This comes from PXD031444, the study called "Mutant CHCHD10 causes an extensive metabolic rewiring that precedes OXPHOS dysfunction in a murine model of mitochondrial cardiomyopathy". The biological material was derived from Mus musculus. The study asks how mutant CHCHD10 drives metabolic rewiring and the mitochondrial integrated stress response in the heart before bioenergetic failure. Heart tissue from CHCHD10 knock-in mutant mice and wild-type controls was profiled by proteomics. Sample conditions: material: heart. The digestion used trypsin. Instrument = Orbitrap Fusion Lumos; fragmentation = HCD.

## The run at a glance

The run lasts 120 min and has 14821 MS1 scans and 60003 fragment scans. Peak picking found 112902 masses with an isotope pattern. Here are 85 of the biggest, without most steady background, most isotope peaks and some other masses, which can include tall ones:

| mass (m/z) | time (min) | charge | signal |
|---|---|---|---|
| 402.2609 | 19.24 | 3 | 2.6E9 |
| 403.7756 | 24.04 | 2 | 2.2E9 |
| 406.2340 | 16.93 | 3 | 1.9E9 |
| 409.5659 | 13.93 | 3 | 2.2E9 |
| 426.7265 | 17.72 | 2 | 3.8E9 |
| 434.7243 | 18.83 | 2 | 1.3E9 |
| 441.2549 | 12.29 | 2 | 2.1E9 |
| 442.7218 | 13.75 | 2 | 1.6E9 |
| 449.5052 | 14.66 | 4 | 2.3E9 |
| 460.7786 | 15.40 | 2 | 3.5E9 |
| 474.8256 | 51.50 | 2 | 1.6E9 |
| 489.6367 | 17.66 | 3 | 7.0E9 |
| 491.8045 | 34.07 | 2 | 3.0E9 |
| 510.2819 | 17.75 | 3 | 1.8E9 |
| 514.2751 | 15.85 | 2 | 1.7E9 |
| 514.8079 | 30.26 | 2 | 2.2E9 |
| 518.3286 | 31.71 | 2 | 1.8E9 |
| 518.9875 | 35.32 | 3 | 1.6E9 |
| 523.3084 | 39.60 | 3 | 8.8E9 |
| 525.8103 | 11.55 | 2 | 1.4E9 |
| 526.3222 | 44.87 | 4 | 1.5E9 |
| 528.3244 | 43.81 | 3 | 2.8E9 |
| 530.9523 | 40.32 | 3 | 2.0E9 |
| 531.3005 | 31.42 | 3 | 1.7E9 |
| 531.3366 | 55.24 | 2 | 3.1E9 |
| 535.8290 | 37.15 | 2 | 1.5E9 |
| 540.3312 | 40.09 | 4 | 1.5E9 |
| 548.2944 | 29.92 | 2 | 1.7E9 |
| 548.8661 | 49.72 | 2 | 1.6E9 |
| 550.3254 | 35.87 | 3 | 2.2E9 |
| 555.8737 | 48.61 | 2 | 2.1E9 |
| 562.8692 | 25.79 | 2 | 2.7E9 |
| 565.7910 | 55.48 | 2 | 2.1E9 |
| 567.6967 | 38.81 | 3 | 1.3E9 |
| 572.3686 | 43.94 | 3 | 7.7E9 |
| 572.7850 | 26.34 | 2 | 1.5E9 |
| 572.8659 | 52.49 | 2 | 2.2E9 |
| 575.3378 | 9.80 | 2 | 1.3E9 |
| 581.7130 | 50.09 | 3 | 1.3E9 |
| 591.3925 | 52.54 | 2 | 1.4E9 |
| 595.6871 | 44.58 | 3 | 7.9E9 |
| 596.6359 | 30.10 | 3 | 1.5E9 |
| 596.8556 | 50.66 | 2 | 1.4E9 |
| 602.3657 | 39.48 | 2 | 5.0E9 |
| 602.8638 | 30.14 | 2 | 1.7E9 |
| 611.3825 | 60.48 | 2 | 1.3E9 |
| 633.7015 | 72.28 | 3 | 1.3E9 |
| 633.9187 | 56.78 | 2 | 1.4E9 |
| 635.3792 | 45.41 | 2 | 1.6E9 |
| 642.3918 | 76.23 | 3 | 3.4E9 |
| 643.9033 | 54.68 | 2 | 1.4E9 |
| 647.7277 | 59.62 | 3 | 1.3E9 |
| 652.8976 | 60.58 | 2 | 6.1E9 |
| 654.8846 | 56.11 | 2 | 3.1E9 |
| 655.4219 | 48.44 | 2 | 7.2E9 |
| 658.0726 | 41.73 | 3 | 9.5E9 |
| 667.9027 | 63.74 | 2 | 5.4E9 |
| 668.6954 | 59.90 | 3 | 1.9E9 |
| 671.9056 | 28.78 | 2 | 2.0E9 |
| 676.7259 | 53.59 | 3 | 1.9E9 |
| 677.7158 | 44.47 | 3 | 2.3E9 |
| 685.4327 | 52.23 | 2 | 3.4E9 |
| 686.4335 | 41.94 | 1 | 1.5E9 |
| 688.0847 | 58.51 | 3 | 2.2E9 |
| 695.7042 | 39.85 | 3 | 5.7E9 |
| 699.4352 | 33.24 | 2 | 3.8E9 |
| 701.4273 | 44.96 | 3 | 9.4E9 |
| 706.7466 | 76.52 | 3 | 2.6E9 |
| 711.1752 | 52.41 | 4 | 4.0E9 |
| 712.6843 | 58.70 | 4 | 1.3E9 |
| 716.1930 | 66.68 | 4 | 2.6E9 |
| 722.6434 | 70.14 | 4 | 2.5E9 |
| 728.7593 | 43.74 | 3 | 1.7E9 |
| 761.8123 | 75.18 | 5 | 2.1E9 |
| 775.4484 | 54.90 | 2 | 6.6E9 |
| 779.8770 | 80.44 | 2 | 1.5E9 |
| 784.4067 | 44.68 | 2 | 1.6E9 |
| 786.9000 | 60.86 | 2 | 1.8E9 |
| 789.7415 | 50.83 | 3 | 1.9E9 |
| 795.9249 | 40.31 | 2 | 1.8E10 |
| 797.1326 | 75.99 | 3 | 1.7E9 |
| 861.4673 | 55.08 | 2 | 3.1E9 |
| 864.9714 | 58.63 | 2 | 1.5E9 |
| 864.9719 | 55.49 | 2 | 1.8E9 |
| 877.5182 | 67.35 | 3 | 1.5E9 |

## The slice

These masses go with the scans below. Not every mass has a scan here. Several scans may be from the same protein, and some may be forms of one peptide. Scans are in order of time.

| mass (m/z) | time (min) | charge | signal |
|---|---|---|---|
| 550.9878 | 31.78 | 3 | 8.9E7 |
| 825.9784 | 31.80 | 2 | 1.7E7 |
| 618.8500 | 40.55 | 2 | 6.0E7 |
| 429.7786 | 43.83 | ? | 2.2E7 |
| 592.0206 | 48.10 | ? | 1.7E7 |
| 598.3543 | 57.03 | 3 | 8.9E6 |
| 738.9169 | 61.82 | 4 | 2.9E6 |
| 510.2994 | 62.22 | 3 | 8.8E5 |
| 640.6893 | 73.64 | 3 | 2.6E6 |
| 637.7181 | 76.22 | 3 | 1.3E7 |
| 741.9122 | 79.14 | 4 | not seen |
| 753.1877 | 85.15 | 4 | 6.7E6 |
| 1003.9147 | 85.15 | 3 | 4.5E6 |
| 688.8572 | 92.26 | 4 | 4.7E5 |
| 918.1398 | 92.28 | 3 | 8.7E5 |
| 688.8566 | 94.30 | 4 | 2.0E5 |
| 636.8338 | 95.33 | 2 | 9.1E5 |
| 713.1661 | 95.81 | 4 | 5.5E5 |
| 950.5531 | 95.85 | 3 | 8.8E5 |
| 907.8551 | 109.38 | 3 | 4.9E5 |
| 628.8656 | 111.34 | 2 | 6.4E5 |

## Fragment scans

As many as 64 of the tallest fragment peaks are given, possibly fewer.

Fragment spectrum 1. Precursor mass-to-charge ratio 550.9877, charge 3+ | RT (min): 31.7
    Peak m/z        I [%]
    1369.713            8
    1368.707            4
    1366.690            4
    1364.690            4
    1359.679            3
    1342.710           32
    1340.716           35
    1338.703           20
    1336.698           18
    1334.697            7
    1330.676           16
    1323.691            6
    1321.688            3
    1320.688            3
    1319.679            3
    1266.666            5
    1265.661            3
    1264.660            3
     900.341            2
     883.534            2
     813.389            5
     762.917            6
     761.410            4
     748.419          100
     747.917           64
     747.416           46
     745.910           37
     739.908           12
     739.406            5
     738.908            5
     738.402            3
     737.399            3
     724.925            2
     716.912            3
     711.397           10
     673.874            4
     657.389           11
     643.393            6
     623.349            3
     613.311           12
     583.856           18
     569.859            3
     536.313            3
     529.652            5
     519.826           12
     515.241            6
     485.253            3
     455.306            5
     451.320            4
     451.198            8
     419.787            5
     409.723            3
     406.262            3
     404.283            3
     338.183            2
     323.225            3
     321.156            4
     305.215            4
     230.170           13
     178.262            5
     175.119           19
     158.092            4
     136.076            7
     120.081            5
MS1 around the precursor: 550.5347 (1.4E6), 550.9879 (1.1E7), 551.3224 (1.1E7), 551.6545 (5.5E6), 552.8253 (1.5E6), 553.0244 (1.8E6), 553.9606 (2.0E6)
First choice: [TMTpro]-TK[TMTpro]AEQFYR, probability 0.99
Source protein: 2-oxoglutarate dehydrogenase-like, mitochondrial (Ogdhl, E9Q7L0)
Fragment ions:
120.081 imm F
136.076 imm Y
158.092 y1-17
175.119 y1
305.215 whole tag
321.156 y2-17
338.183 y2
406.262 b1
419.787 b2^2+
455.306 b3^2+
485.253 y3
519.826 b4^2+
583.856 b5^2+
613.311 y4
623.349 y7^2+
657.389 b6^2+
813.389 y6

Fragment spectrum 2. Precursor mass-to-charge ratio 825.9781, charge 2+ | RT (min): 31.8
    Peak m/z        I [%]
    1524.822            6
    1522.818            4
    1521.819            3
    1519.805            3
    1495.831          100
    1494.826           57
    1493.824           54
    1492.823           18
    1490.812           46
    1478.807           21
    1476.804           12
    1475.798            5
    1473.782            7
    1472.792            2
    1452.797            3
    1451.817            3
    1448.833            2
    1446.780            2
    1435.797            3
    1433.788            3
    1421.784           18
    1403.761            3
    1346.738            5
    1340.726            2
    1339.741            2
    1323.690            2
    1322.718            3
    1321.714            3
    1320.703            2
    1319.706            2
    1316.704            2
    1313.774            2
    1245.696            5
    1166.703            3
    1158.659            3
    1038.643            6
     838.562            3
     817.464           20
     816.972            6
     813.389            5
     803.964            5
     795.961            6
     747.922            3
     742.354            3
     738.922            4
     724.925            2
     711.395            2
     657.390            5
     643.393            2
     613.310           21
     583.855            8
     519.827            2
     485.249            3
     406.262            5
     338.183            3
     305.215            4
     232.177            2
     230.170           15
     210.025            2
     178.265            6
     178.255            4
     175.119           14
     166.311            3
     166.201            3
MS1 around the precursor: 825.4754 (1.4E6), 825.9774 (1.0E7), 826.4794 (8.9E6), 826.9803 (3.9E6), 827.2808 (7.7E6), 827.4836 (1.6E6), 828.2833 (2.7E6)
The same neutral mass as scan 1, at another charge and at about the same time. Recurring here: that scan's b4^2+, b5^2+, b6^2+, y1, y2, y3, y4 and y6.
First choice: [TMTpro]-TK[TMTpro]AEQFYR, probability 0.99
Source protein: 2-oxoglutarate dehydrogenase-like, mitochondrial (Ogdhl, E9Q7L0)
Fragment ions:
175.119 y1
305.215 whole tag
338.183 y2
406.262 b1
485.249 y3
519.827 b4^2+
583.855 b5^2+
613.310 y4
657.390 b6^2+
738.922 b7^2+
742.354 y5
813.389 y6
816.972 prec-18^2+
817.464 prec-17^2+
838.562 b2
1038.643 b4
1166.703 b5
1245.696 y7
1313.774 b6

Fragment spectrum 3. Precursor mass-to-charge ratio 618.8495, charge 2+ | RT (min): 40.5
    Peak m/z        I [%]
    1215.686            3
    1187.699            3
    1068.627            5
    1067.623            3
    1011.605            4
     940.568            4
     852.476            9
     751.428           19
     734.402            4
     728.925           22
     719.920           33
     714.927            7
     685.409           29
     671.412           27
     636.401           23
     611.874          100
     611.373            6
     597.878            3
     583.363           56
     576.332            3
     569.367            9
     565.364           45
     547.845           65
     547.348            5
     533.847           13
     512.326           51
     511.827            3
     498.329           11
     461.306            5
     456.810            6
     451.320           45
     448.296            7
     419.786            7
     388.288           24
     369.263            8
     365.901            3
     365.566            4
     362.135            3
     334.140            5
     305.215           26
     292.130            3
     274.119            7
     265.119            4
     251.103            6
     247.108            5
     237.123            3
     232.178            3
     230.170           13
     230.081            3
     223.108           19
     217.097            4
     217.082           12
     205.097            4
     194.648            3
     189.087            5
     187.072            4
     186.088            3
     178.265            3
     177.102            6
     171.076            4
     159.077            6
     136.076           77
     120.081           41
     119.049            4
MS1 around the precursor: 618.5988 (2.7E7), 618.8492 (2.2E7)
First choice: unidentified

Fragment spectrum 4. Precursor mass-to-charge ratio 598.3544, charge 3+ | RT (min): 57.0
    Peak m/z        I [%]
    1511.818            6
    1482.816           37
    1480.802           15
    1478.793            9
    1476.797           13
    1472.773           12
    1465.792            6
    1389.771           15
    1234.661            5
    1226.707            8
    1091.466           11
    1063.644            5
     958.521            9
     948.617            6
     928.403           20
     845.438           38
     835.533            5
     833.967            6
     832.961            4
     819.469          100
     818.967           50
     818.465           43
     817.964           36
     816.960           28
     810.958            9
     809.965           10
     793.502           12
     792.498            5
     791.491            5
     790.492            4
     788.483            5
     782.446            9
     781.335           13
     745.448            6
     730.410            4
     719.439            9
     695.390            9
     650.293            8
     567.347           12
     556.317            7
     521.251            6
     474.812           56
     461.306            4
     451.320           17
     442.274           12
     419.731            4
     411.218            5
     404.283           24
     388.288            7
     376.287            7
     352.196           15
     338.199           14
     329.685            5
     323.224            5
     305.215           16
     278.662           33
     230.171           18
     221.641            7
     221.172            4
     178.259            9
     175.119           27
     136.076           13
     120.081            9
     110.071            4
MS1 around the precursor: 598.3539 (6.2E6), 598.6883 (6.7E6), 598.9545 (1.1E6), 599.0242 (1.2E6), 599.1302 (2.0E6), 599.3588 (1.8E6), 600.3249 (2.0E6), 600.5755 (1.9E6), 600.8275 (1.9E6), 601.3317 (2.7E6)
First choice: [TMTpro]-VYYDLVK[TMTpro]ER, probability 0.99
Source protein: 2-oxoglutarate dehydrogenase-like, mitochondrial (Ogdhl, E9Q7L0)
Fragment ions:
136.076 imm Y
175.119 y1
305.215 whole tag
376.287 a1
404.283 b1
474.812 y5^2+
567.347 b2
695.390 y8^2+
719.439 y3-17
730.410 b3
745.448 b7^2+
809.965 b8^2+
835.533 y4
845.438 b4
948.617 y5
958.521 b5
1063.644 y6
1226.707 y7
1389.771 y8
Probable second peptide in the scan: [TMTpro]-HNFYFMEMNTR (3+, m/z 598.62): y4 521.251, b2 556.317, y5 650.293, y6 781.335, y7 928.403, y8 1091.466

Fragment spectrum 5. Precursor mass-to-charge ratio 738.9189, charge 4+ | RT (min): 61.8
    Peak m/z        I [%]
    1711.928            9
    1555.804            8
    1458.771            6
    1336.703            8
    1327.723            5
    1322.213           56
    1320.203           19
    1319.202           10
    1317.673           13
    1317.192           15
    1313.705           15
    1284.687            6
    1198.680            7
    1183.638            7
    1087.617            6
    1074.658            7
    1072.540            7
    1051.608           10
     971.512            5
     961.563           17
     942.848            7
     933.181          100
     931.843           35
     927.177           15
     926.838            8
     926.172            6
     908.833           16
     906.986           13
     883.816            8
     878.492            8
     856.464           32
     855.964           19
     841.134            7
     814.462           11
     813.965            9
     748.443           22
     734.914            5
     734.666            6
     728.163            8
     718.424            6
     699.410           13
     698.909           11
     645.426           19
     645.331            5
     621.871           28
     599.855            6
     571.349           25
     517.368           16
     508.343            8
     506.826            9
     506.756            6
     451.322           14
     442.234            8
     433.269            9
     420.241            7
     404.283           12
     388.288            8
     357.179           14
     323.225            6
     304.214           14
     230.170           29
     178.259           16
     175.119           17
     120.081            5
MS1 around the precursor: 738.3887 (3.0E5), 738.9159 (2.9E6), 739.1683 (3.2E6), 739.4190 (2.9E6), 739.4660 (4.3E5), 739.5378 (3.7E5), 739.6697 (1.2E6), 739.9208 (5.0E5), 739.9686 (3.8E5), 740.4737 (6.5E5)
First choice: [TMTpro]-QK[TMTpro]FETPGVMQFSVEEK[TMTpro]R, probability 0.99
Source protein: 2-oxoglutarate dehydrogenase-like, mitochondrial (Ogdhl, E9Q7L0)
Fragment ions:
120.081 imm F
175.119 y1
304.214 y2^2+
433.269 b1
506.826 b3^2+
571.349 b4^2+
621.871 b5^2+
698.909 b7^2+
699.410 b7^2+ isotope
734.666 prec-17^4+
734.914 prec-17^4+ isotope
748.443 b8^2+
813.965 b9^2+
814.462 b9^2+ isotope
855.964 y12^2+
856.464 y12^2+ isotope
1051.608 y6
1198.680 y7

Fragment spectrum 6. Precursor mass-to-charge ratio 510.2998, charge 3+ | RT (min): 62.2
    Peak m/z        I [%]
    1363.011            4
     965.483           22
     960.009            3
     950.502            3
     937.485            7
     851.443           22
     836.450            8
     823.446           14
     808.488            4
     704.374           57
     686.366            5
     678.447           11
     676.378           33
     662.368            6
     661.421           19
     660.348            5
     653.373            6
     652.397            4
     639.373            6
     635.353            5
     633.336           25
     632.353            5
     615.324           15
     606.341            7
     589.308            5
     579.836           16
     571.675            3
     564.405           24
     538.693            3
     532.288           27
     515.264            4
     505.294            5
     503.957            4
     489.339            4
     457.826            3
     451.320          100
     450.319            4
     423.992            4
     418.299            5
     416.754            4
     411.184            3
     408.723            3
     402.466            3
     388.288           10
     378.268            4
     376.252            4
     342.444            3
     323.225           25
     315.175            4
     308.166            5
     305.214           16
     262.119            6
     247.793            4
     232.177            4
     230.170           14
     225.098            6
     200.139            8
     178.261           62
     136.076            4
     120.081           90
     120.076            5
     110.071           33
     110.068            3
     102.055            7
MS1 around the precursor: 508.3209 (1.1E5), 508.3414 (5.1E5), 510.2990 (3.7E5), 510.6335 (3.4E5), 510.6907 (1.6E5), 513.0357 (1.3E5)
First choice: RFLDTAFNLK[TMTpro], probability 0.99
Source protein: 2-oxoglutarate dehydrogenase-like, mitochondrial (Ogdhl, E9Q7L0)
Fragment ions:
120.081 imm F
262.119 int(FN)
305.214 whole tag
308.166 b5-18^2+
451.320 y1
515.264 b4-17
532.288 b4
564.405 y2
615.324 b5-18
633.336 b5
661.421 y3-17
676.378 a6
678.447 y3
686.366 b6-18
704.374 b6
808.488 y4-17
823.446 a7
851.443 b7
937.485 a8
965.483 b8

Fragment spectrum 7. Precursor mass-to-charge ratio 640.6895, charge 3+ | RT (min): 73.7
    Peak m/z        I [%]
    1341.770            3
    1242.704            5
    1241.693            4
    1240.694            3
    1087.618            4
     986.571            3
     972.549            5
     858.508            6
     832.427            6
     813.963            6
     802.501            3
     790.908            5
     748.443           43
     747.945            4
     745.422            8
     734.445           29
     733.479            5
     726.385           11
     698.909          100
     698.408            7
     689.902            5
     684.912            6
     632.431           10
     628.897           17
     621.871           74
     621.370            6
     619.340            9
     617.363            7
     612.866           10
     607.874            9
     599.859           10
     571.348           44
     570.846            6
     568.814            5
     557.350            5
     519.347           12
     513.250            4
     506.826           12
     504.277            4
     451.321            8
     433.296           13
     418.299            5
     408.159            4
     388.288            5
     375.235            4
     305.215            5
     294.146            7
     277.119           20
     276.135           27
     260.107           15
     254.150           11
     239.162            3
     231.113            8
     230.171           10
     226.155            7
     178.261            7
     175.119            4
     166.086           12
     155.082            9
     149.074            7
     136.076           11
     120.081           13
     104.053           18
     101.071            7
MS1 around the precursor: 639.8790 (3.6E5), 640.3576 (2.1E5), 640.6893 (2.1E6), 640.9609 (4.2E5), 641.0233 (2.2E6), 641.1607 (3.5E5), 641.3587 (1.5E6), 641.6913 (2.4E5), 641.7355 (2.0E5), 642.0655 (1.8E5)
Compared with scan 5, this peptide measures about 1032.60 Da lighter. The peaks in common include scan 5's b3^2+, b4^2+, b5^2+, b7^2+, b8^2+ and b9^2+. Moved by the same mass: that scan's y7 to 166.086 (y1 here).
First choice: [TMTpro]-QK[TMTpro]FETPGVMQF, probability 0.99
Source protein: 2-oxoglutarate dehydrogenase-like, mitochondrial (Ogdhl, E9Q7L0)
Fragment ions:
101.071 imm Q
104.053 imm M
120.081 imm F
155.082 int(PG)
166.086 y1
254.150 int(PGV)
260.107 int(MQ)
276.135 y2-18
277.119 y2-17
294.146 y2
305.215 whole tag
408.159 y3-17
433.296 b2^2+
506.826 b3^2+
513.250 int(PGVMQ)
571.348 b4^2+
612.866 b5-18^2+
621.871 b5^2+
689.902 b7-18^2+
698.909 b7^2+
748.443 b8^2+
813.963 b9^2+

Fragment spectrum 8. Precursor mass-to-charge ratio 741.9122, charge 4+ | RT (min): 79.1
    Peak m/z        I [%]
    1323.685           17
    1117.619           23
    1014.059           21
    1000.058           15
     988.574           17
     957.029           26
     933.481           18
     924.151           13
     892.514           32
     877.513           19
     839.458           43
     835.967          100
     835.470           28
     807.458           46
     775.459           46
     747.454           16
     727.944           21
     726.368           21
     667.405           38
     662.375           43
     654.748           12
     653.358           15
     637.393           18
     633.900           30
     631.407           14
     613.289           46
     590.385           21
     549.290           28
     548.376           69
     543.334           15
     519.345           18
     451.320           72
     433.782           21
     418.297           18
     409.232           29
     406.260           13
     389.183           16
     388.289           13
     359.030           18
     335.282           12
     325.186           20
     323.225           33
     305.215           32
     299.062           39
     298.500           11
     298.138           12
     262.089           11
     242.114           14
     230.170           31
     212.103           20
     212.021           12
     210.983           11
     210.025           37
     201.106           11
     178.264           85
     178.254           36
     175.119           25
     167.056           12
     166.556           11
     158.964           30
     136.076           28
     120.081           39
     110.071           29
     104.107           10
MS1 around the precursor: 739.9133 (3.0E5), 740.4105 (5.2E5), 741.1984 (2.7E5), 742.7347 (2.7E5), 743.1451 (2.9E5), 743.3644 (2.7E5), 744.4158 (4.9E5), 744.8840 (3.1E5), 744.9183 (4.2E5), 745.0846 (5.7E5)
First choice: [TMTpro]-TIIDK[TMTpro]SSEMGIENVILGM[Oxidation]PHR, probability 0.99
Source protein: 2-oxoglutarate dehydrogenase-like, mitochondrial (Ogdhl, E9Q7L0)
Fragment ions:
110.071 imm H
175.119 y1
305.215 whole tag
406.260 b1
409.232 y3
519.345 b2
549.290 y5-64
590.385 b5^2+
613.289 y5
633.900 b6^2+
662.375 y6-64
726.368 y6
747.454 b4
775.459 y7-64
807.458 b9^2+
835.967 b10^2+
839.458 y7
892.514 b11^2+
957.029 b12^2+
988.574 y9-64
1014.059 b13^2+
1117.619 y10-64

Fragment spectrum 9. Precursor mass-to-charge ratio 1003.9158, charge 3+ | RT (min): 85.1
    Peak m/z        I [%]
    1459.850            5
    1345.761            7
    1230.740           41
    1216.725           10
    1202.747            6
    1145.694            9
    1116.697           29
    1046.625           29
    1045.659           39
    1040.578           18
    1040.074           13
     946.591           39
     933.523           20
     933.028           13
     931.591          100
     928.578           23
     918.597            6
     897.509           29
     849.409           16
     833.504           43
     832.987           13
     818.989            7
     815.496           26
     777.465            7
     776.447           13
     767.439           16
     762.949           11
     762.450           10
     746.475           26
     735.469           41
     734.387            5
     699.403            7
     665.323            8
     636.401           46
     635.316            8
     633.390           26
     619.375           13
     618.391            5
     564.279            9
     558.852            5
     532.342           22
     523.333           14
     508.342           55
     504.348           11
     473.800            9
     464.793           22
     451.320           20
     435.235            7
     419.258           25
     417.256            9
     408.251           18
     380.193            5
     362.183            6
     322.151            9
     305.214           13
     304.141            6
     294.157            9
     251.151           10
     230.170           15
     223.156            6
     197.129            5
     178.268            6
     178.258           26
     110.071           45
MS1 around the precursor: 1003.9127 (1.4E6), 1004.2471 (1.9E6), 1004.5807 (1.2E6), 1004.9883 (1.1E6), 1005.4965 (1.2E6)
First choice: [TMTpro]-NITLSLVANPSHLEAVDPVVQGK[TMTpro], probability 0.99
Source protein: 2-oxoglutarate dehydrogenase-like, mitochondrial (Ogdhl, E9Q7L0)
Fragment ions:
110.071 imm H
197.129 int(PV)
223.156 int(HL-28)
251.151 int(HL)
304.141 int(PSH-18)
305.214 whole tag
322.151 int(PSH)
362.183 int(HLE-18)
380.193 int(HLE)
419.258 b1
435.235 int(PSHL)
451.320 y1
504.348 a2
508.342 y2
532.342 b2
564.279 int(PSHLE)
618.391 y3-18
619.375 y3-17
633.390 b3
635.316 int(PSHLEA)
636.401 y3
735.469 y4
746.475 b4
767.439 b12-18^2+
776.447 b12^2+
815.496 b5-18
832.987 b13^2+
833.504 b5
897.509 b14^2+
918.597 a6
928.578 b6-18
931.591 y6
933.028 b15^2+
933.523 b15^2+ isotope
946.591 b6
1040.074 b17^2+
1040.578 b17^2+ isotope
1045.659 b7
1046.625 y7
1116.697 b8
1145.694 y8
1202.747 a9
1216.725 y9
1230.740 b9
1345.761 y10

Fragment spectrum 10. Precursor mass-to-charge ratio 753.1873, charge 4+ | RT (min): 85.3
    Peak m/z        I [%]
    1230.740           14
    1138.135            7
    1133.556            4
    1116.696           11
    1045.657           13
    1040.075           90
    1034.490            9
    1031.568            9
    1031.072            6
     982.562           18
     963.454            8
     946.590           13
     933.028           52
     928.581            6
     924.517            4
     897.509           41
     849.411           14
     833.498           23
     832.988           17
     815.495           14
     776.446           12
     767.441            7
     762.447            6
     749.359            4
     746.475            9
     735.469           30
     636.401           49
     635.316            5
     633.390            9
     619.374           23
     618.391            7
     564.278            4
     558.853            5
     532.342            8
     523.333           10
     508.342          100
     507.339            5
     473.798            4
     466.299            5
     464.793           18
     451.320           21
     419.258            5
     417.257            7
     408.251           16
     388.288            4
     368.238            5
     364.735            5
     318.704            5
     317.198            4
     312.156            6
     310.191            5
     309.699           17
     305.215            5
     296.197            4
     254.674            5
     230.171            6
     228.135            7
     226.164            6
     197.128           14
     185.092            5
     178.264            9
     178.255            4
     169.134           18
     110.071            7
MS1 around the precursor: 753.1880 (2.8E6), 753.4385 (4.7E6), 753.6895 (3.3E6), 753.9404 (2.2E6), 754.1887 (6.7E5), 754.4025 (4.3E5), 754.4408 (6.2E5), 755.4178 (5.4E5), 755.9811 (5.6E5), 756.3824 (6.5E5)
Same neutral mass as scan 9, in a different charge state and at about the same time. Recurring here: that scan's b13^2+, b14^2+, b15^2+, b17^2+, y1, y2, y3 and y4.
First choice: [TMTpro]-NITLSLVANPSHLEAVDPVVQGK[TMTpro], probability 0.99
Source protein: 2-oxoglutarate dehydrogenase-like, mitochondrial (Ogdhl, E9Q7L0)
Fragment ions:
110.071 imm H
169.134 int(PV-28)
185.092 int(PS)
197.128 int(PV)
226.164 y1^2+
228.135 int(VQ)
254.674 y2^2+
296.197 int(PVV)
305.215 whole tag
310.191 y3-17^2+
312.156 int(VDP)
318.704 y3^2+
368.238 y4^2+
419.258 b1
451.320 y1
466.299 y6^2+
508.342 y2
532.342 b2
564.278 int(PSHLE)
618.391 y3-18
619.374 y3-17
633.390 b3
635.316 int(PSHLEA)
636.401 y3
735.469 y4
746.475 b4
767.441 b12-18^2+
776.446 b12^2+
815.495 b5-18
832.988 b13^2+
833.498 b5
897.509 b14^2+
924.517 b15-17^2+
928.581 b6-18
933.028 b15^2+
946.590 b6
982.562 b16^2+
1031.072 b17-18^2+
1031.568 b17-17^2+
1040.075 b17^2+
1045.657 b7
1116.696 b8
1138.135 b19^2+
1230.740 b9

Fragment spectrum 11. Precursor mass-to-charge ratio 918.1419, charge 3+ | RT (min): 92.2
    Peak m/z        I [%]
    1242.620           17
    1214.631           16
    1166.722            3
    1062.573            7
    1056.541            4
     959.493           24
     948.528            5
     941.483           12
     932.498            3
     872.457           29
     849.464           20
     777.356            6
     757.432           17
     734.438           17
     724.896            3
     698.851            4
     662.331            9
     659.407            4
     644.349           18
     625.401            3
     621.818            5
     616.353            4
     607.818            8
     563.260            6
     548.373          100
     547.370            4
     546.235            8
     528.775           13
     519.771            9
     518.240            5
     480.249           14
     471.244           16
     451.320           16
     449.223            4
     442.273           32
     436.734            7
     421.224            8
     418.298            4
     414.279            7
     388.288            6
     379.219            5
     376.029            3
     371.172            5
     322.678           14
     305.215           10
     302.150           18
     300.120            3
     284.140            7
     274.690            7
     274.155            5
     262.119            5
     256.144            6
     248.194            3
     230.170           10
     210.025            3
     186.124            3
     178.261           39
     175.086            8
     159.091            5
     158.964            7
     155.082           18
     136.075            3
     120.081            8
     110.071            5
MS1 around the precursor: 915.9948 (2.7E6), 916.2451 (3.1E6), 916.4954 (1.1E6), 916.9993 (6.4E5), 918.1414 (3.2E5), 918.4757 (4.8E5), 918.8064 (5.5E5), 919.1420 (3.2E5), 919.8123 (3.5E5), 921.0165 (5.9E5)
First choice: [TMTpro]-HW[Oxidation]LDSPWPGFFNVDGEPK[TMTpro], probability 0.90
Source protein: 2-oxoglutarate dehydrogenase-like, mitochondrial (Ogdhl, E9Q7L0)
Fragment ions:
110.071 imm H
120.081 imm F
155.082 int(PG)
159.091 imm W
256.144 int(PW-28)
262.119 int(FN)
274.690 y2^2+
284.140 int(PW)
300.120 int(DSP)
302.150 int(PGF)
305.215 whole tag
322.678 b2^2+
371.172 int(SPW)
379.219 b3^2+
414.279 a1
436.734 b4^2+
442.273 b1
451.320 y1
471.244 b5-18^2+
480.249 b5^2+
519.771 b6-18^2+
528.775 b6^2+
548.373 y2
563.260 int(PGFFN)
616.353 a2
621.818 b7^2+
644.349 b2
659.407 y3-18
662.331 int(PGFFNV)
698.851 b9^2+
734.438 y4
757.432 b3
849.464 y5
872.457 b4
941.483 b5-18
948.528 y6
959.493 b5
1056.541 b6
1062.573 y7
1214.631 a7
1242.620 b7

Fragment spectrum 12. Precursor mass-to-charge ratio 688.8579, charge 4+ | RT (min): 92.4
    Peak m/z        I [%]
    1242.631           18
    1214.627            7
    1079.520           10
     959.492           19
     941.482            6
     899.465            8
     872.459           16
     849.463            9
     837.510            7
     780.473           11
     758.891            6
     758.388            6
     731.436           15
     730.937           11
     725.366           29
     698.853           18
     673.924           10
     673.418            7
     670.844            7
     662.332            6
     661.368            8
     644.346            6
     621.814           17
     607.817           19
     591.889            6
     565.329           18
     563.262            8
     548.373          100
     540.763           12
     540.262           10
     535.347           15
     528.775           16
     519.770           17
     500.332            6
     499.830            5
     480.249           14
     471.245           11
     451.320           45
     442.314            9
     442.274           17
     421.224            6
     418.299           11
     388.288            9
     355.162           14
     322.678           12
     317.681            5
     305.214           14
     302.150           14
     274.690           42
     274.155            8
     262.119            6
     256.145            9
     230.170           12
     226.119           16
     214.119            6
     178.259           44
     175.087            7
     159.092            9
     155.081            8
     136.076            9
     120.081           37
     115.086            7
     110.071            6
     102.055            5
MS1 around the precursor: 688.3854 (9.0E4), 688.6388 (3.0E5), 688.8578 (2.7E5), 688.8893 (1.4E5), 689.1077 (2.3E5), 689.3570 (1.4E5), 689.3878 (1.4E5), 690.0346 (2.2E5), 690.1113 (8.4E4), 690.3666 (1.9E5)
Same neutral mass as scan 11, in a different charge state and at about the same time. Recurring here: that scan's b6^2+, b7, b7^2+, b9^2+, y1, y2, y2^2+ and y5.
First choice: [TMTpro]-HW[Oxidation]LDSPWPGFFNVDGEPK[TMTpro], probability 0.90
Source protein: 2-oxoglutarate dehydrogenase-like, mitochondrial (Ogdhl, E9Q7L0)
Fragment ions:
102.055 imm E
110.071 imm H
120.081 imm F
155.081 int(PG)
159.092 imm W
214.119 int(NV)
262.119 int(FN)
274.690 y2^2+
302.150 int(PGF)
305.214 whole tag
322.678 b2^2+
442.274 b1
451.320 y1
471.245 b5-18^2+
480.249 b5^2+
519.770 b6-18^2+
528.775 b6^2+
548.373 y2
563.262 int(PGFFN)
621.814 b7^2+
644.346 b2
662.332 int(PGFFNV)
698.853 b9^2+
849.463 y5
872.459 b4
941.482 b5-18
959.492 b5
1214.627 a7
1242.631 b7

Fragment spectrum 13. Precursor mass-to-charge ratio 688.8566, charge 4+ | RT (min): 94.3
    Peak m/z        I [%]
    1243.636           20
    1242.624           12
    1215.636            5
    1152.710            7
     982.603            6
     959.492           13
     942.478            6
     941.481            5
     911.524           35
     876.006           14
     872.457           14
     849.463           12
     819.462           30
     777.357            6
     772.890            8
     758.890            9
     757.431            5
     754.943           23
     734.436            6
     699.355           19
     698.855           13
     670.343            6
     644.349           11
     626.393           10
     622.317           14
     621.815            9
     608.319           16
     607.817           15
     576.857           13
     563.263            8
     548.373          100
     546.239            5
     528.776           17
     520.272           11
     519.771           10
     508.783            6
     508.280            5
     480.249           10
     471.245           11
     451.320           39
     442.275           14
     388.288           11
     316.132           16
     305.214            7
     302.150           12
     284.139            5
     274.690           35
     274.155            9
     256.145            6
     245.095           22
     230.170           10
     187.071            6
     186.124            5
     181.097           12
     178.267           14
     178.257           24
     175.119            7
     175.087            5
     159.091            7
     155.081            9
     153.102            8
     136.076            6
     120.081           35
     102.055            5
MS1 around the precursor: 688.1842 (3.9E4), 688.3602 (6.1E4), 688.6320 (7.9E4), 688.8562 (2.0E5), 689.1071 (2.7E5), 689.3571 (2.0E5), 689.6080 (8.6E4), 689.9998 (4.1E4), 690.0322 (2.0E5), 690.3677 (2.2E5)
The same precursor as scan 12, but 2 min later. Shared peaks include that scan's b6^2+, b7, b7^2+, b9^2+, y1, y2, y2^2+ and y5.
First choice: [TMTpro]-HW[Oxidation]LDSPWPGFFNVDGEPK[TMTpro], probability 0.85
Source protein: 2-oxoglutarate dehydrogenase-like, mitochondrial (Ogdhl, E9Q7L0)
Fragment ions:
102.055 imm E
120.081 imm F
155.081 int(PG)
159.091 imm W
187.071 int(GE)
256.145 int(PW-28)
274.690 y2^2+
284.139 int(PW)
302.150 int(PGF)
305.214 whole tag
442.275 b1
451.320 y1
471.245 b5-18^2+
480.249 b5^2+
519.771 b6-18^2+
520.272 b6-18^2+ isotope
528.776 b6^2+
548.373 y2
563.263 int(PGFFN)
621.815 b7^2+
622.317 b7^2+ isotope
644.349 b2
670.343 b8^2+
698.855 b9^2+
699.355 b9^2+ isotope
734.436 y4
757.431 b3
849.463 y5
872.457 b4
941.481 b5-18
942.478 b5-18 isotope
959.492 b5
1242.624 b7

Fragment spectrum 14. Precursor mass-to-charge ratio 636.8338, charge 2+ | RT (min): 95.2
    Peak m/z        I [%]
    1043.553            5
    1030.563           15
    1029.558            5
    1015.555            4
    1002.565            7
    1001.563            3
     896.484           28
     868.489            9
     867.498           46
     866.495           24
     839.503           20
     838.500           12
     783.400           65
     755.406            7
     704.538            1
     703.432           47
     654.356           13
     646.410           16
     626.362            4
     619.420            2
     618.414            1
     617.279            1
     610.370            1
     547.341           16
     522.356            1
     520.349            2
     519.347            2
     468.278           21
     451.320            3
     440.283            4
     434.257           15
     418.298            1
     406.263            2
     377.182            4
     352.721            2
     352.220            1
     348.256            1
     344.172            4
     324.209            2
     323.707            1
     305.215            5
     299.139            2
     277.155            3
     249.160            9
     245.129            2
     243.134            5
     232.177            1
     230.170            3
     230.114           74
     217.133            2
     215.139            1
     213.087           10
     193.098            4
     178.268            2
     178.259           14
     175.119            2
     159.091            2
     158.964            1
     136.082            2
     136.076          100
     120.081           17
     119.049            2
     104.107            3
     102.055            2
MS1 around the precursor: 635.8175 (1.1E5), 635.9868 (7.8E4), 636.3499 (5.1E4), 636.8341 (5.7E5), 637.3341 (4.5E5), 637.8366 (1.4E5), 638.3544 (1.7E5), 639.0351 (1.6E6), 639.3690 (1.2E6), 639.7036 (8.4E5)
First choice: [TMTpro]-YWEIFPN, probability 0.85
Source protein: Decorin (Dcn, P28654)
Fragment ions:
102.055 imm E
120.081 imm F
136.076 imm Y
159.091 imm W
213.087 y2-17
215.139 int(EI-28)
217.133 int(FP-28)
230.114 y2
243.134 int(EI)
245.129 int(FP)
305.215 whole tag
377.182 y3
440.283 a1
468.278 b1
626.362 a2
654.356 b2
755.406 a3
783.400 b3
868.489 a4
896.484 b4
1015.555 a5
1043.553 b5

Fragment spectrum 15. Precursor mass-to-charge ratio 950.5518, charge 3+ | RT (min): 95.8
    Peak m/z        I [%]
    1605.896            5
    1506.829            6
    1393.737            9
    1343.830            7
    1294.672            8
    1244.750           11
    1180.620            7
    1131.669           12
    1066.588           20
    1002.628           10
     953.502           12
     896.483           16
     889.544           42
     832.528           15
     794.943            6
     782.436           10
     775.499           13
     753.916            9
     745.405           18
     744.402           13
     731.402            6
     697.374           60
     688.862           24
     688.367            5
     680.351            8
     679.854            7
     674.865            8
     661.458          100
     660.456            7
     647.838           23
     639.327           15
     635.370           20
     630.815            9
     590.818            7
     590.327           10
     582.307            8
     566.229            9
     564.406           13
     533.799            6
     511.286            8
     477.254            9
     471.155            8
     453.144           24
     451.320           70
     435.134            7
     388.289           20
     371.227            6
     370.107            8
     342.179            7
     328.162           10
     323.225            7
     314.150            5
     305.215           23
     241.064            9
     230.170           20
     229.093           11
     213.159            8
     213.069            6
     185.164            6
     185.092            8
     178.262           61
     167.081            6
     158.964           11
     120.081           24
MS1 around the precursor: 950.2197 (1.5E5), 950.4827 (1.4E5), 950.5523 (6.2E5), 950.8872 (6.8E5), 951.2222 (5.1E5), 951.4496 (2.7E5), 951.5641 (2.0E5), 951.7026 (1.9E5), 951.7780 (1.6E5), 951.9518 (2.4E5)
First choice: K[TMTpro]SDFNGLNNVLVIELGGNPLK[TMTpro], probability 0.98
Source protein: Decorin (Dcn, P28654)
Fragment ions:
120.081 imm F
185.164 int(VL-28)
213.159 int(VL)
229.093 int(NN)
305.215 whole tag
328.162 int(NNV)
342.179 int(LNN)
451.320 y1
477.254 b6^2+
533.799 b7^2+
564.406 y2
582.307 b8-17^2+
590.818 b8^2+
635.370 b3
639.327 b9-17^2+
647.838 b9^2+
661.458 y3
688.367 b10-18^2+
688.862 b10-17^2+
697.374 b10^2+
745.405 b11-17^2+
753.916 b11^2+
775.499 y4
782.436 b4
794.943 b12-17^2+
832.528 y5
889.544 y6
896.483 b5
953.502 b6
1002.628 y7
1066.588 b7
1131.669 y8
1180.620 b8
1244.750 y9
1294.672 b9
1343.830 y10
1393.737 b10
1506.829 b11
1605.896 b12

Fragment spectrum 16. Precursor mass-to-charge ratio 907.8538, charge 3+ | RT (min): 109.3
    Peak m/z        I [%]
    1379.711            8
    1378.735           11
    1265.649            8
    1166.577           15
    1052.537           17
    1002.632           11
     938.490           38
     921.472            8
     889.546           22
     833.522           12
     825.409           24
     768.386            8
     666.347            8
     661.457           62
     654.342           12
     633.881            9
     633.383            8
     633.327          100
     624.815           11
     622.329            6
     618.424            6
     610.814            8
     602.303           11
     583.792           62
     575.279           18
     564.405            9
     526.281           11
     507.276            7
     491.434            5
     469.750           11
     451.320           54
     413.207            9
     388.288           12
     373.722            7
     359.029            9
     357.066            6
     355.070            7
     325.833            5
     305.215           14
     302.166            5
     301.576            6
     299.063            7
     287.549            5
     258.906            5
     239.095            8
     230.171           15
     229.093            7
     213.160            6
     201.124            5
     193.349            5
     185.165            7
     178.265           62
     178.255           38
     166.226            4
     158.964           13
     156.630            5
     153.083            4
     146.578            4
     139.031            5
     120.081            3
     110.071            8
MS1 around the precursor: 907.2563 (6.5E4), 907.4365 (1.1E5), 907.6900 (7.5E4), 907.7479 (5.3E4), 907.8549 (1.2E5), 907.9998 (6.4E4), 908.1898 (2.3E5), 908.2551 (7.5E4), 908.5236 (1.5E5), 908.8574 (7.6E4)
Against scan 15, the neutral mass is about 128.09 Da lighter. The peaks in common include scan 15's y1, y2, y3, y6 and y7. Moved by the same mass: scan 15's b3 to 507.276 (b2 here), b4 to 654.342 (b3 here), b5 to 768.386 (b4 here), b6 to 825.409 (b5 here), b7 to 938.490 (b6 here).
First choice: [TMTpro]-SDFNGLNNVLVIELGGNPLK[TMTpro], probability 0.99
Source protein: Decorin (Dcn, P28654)
Fragment ions:
120.081 imm F
229.093 int(GGN)
305.215 whole tag
451.320 y1
507.276 b2
564.405 y2
654.342 b3
661.457 y3
768.386 b4
825.409 b5
889.546 y6
921.472 b6-17
938.490 b6
1002.632 y7
1052.537 b7
1166.577 b8
1265.649 b9
1378.735 b10

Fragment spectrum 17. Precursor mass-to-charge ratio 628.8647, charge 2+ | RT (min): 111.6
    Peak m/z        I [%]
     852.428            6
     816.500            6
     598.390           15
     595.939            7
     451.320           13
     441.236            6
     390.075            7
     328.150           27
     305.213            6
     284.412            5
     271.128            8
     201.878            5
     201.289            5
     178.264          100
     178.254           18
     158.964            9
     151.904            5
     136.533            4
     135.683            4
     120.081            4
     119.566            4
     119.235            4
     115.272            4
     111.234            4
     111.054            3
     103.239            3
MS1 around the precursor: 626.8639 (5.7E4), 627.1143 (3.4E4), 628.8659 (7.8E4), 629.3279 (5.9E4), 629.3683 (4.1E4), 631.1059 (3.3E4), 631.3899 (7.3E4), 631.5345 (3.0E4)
First choice: no reliable match

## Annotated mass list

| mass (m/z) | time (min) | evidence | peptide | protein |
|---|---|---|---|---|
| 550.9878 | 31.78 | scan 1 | [TMTpro]-TK[TMTpro]AEQFYR | Ogdhl |
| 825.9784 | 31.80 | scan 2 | [TMTpro]-TK[TMTpro]AEQFYR | Ogdhl |
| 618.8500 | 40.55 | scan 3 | no label | - |
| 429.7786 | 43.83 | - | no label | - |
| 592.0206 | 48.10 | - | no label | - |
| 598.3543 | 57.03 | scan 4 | [TMTpro]-VYYDLVK[TMTpro]ER | Ogdhl |
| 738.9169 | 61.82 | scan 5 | [TMTpro]-QK[TMTpro]FETPGVMQFSVEEK[TMTpro]R | Ogdhl |
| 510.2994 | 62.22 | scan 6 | RFLDTAFNLK[TMTpro] | Ogdhl |
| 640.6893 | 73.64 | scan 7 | [TMTpro]-QK[TMTpro]FETPGVMQF | Ogdhl |
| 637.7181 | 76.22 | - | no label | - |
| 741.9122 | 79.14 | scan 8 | [TMTpro]-TIIDK[TMTpro]SSEMGIENVILGM[Oxidation]PHR | Ogdhl |
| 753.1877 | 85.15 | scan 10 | [TMTpro]-NITLSLVANPSHLEAVDPVVQGK[TMTpro] | Ogdhl |
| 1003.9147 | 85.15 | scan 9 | [TMTpro]-NITLSLVANPSHLEAVDPVVQGK[TMTpro] | Ogdhl |
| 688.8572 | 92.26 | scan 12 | [TMTpro]-HW[Oxidation]LDSPWPGFFNVDGEPK[TMTpro] | Ogdhl |
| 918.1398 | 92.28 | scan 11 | [TMTpro]-HW[Oxidation]LDSPWPGFFNVDGEPK[TMTpro] | Ogdhl |
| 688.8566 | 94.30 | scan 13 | [TMTpro]-HW[Oxidation]LDSPWPGFFNVDGEPK[TMTpro] | Ogdhl |
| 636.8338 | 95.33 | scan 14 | [TMTpro]-YWEIFPN | Dcn |
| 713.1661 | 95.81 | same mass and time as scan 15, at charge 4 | K[TMTpro]SDFNGLNNVLVIELGGNPLK[TMTpro] | Dcn |
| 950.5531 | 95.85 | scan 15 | K[TMTpro]SDFNGLNNVLVIELGGNPLK[TMTpro] | Dcn |
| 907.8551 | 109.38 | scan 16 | [TMTpro]-SDFNGLNNVLVIELGGNPLK[TMTpro] | Dcn |
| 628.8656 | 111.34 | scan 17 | no label | - |

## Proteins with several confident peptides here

- Scans 1, 2, 4, 5, 6, 7, 8, 9, 10, 11, 12 and 13: 8 peptides of 2-oxoglutarate dehydrogenase-like, mitochondrial (Ogdhl, E9Q7L0). These scans cover residues 242-258, 298-318, 371-401, 589-606, 913-921 and 1013-1022 of its 1029 residues.
- Scans 14, 15 and 16: 3 peptides of Decorin (Dcn, P28654). These scans cover residues 162-182 and 331-337 of its 354 residues.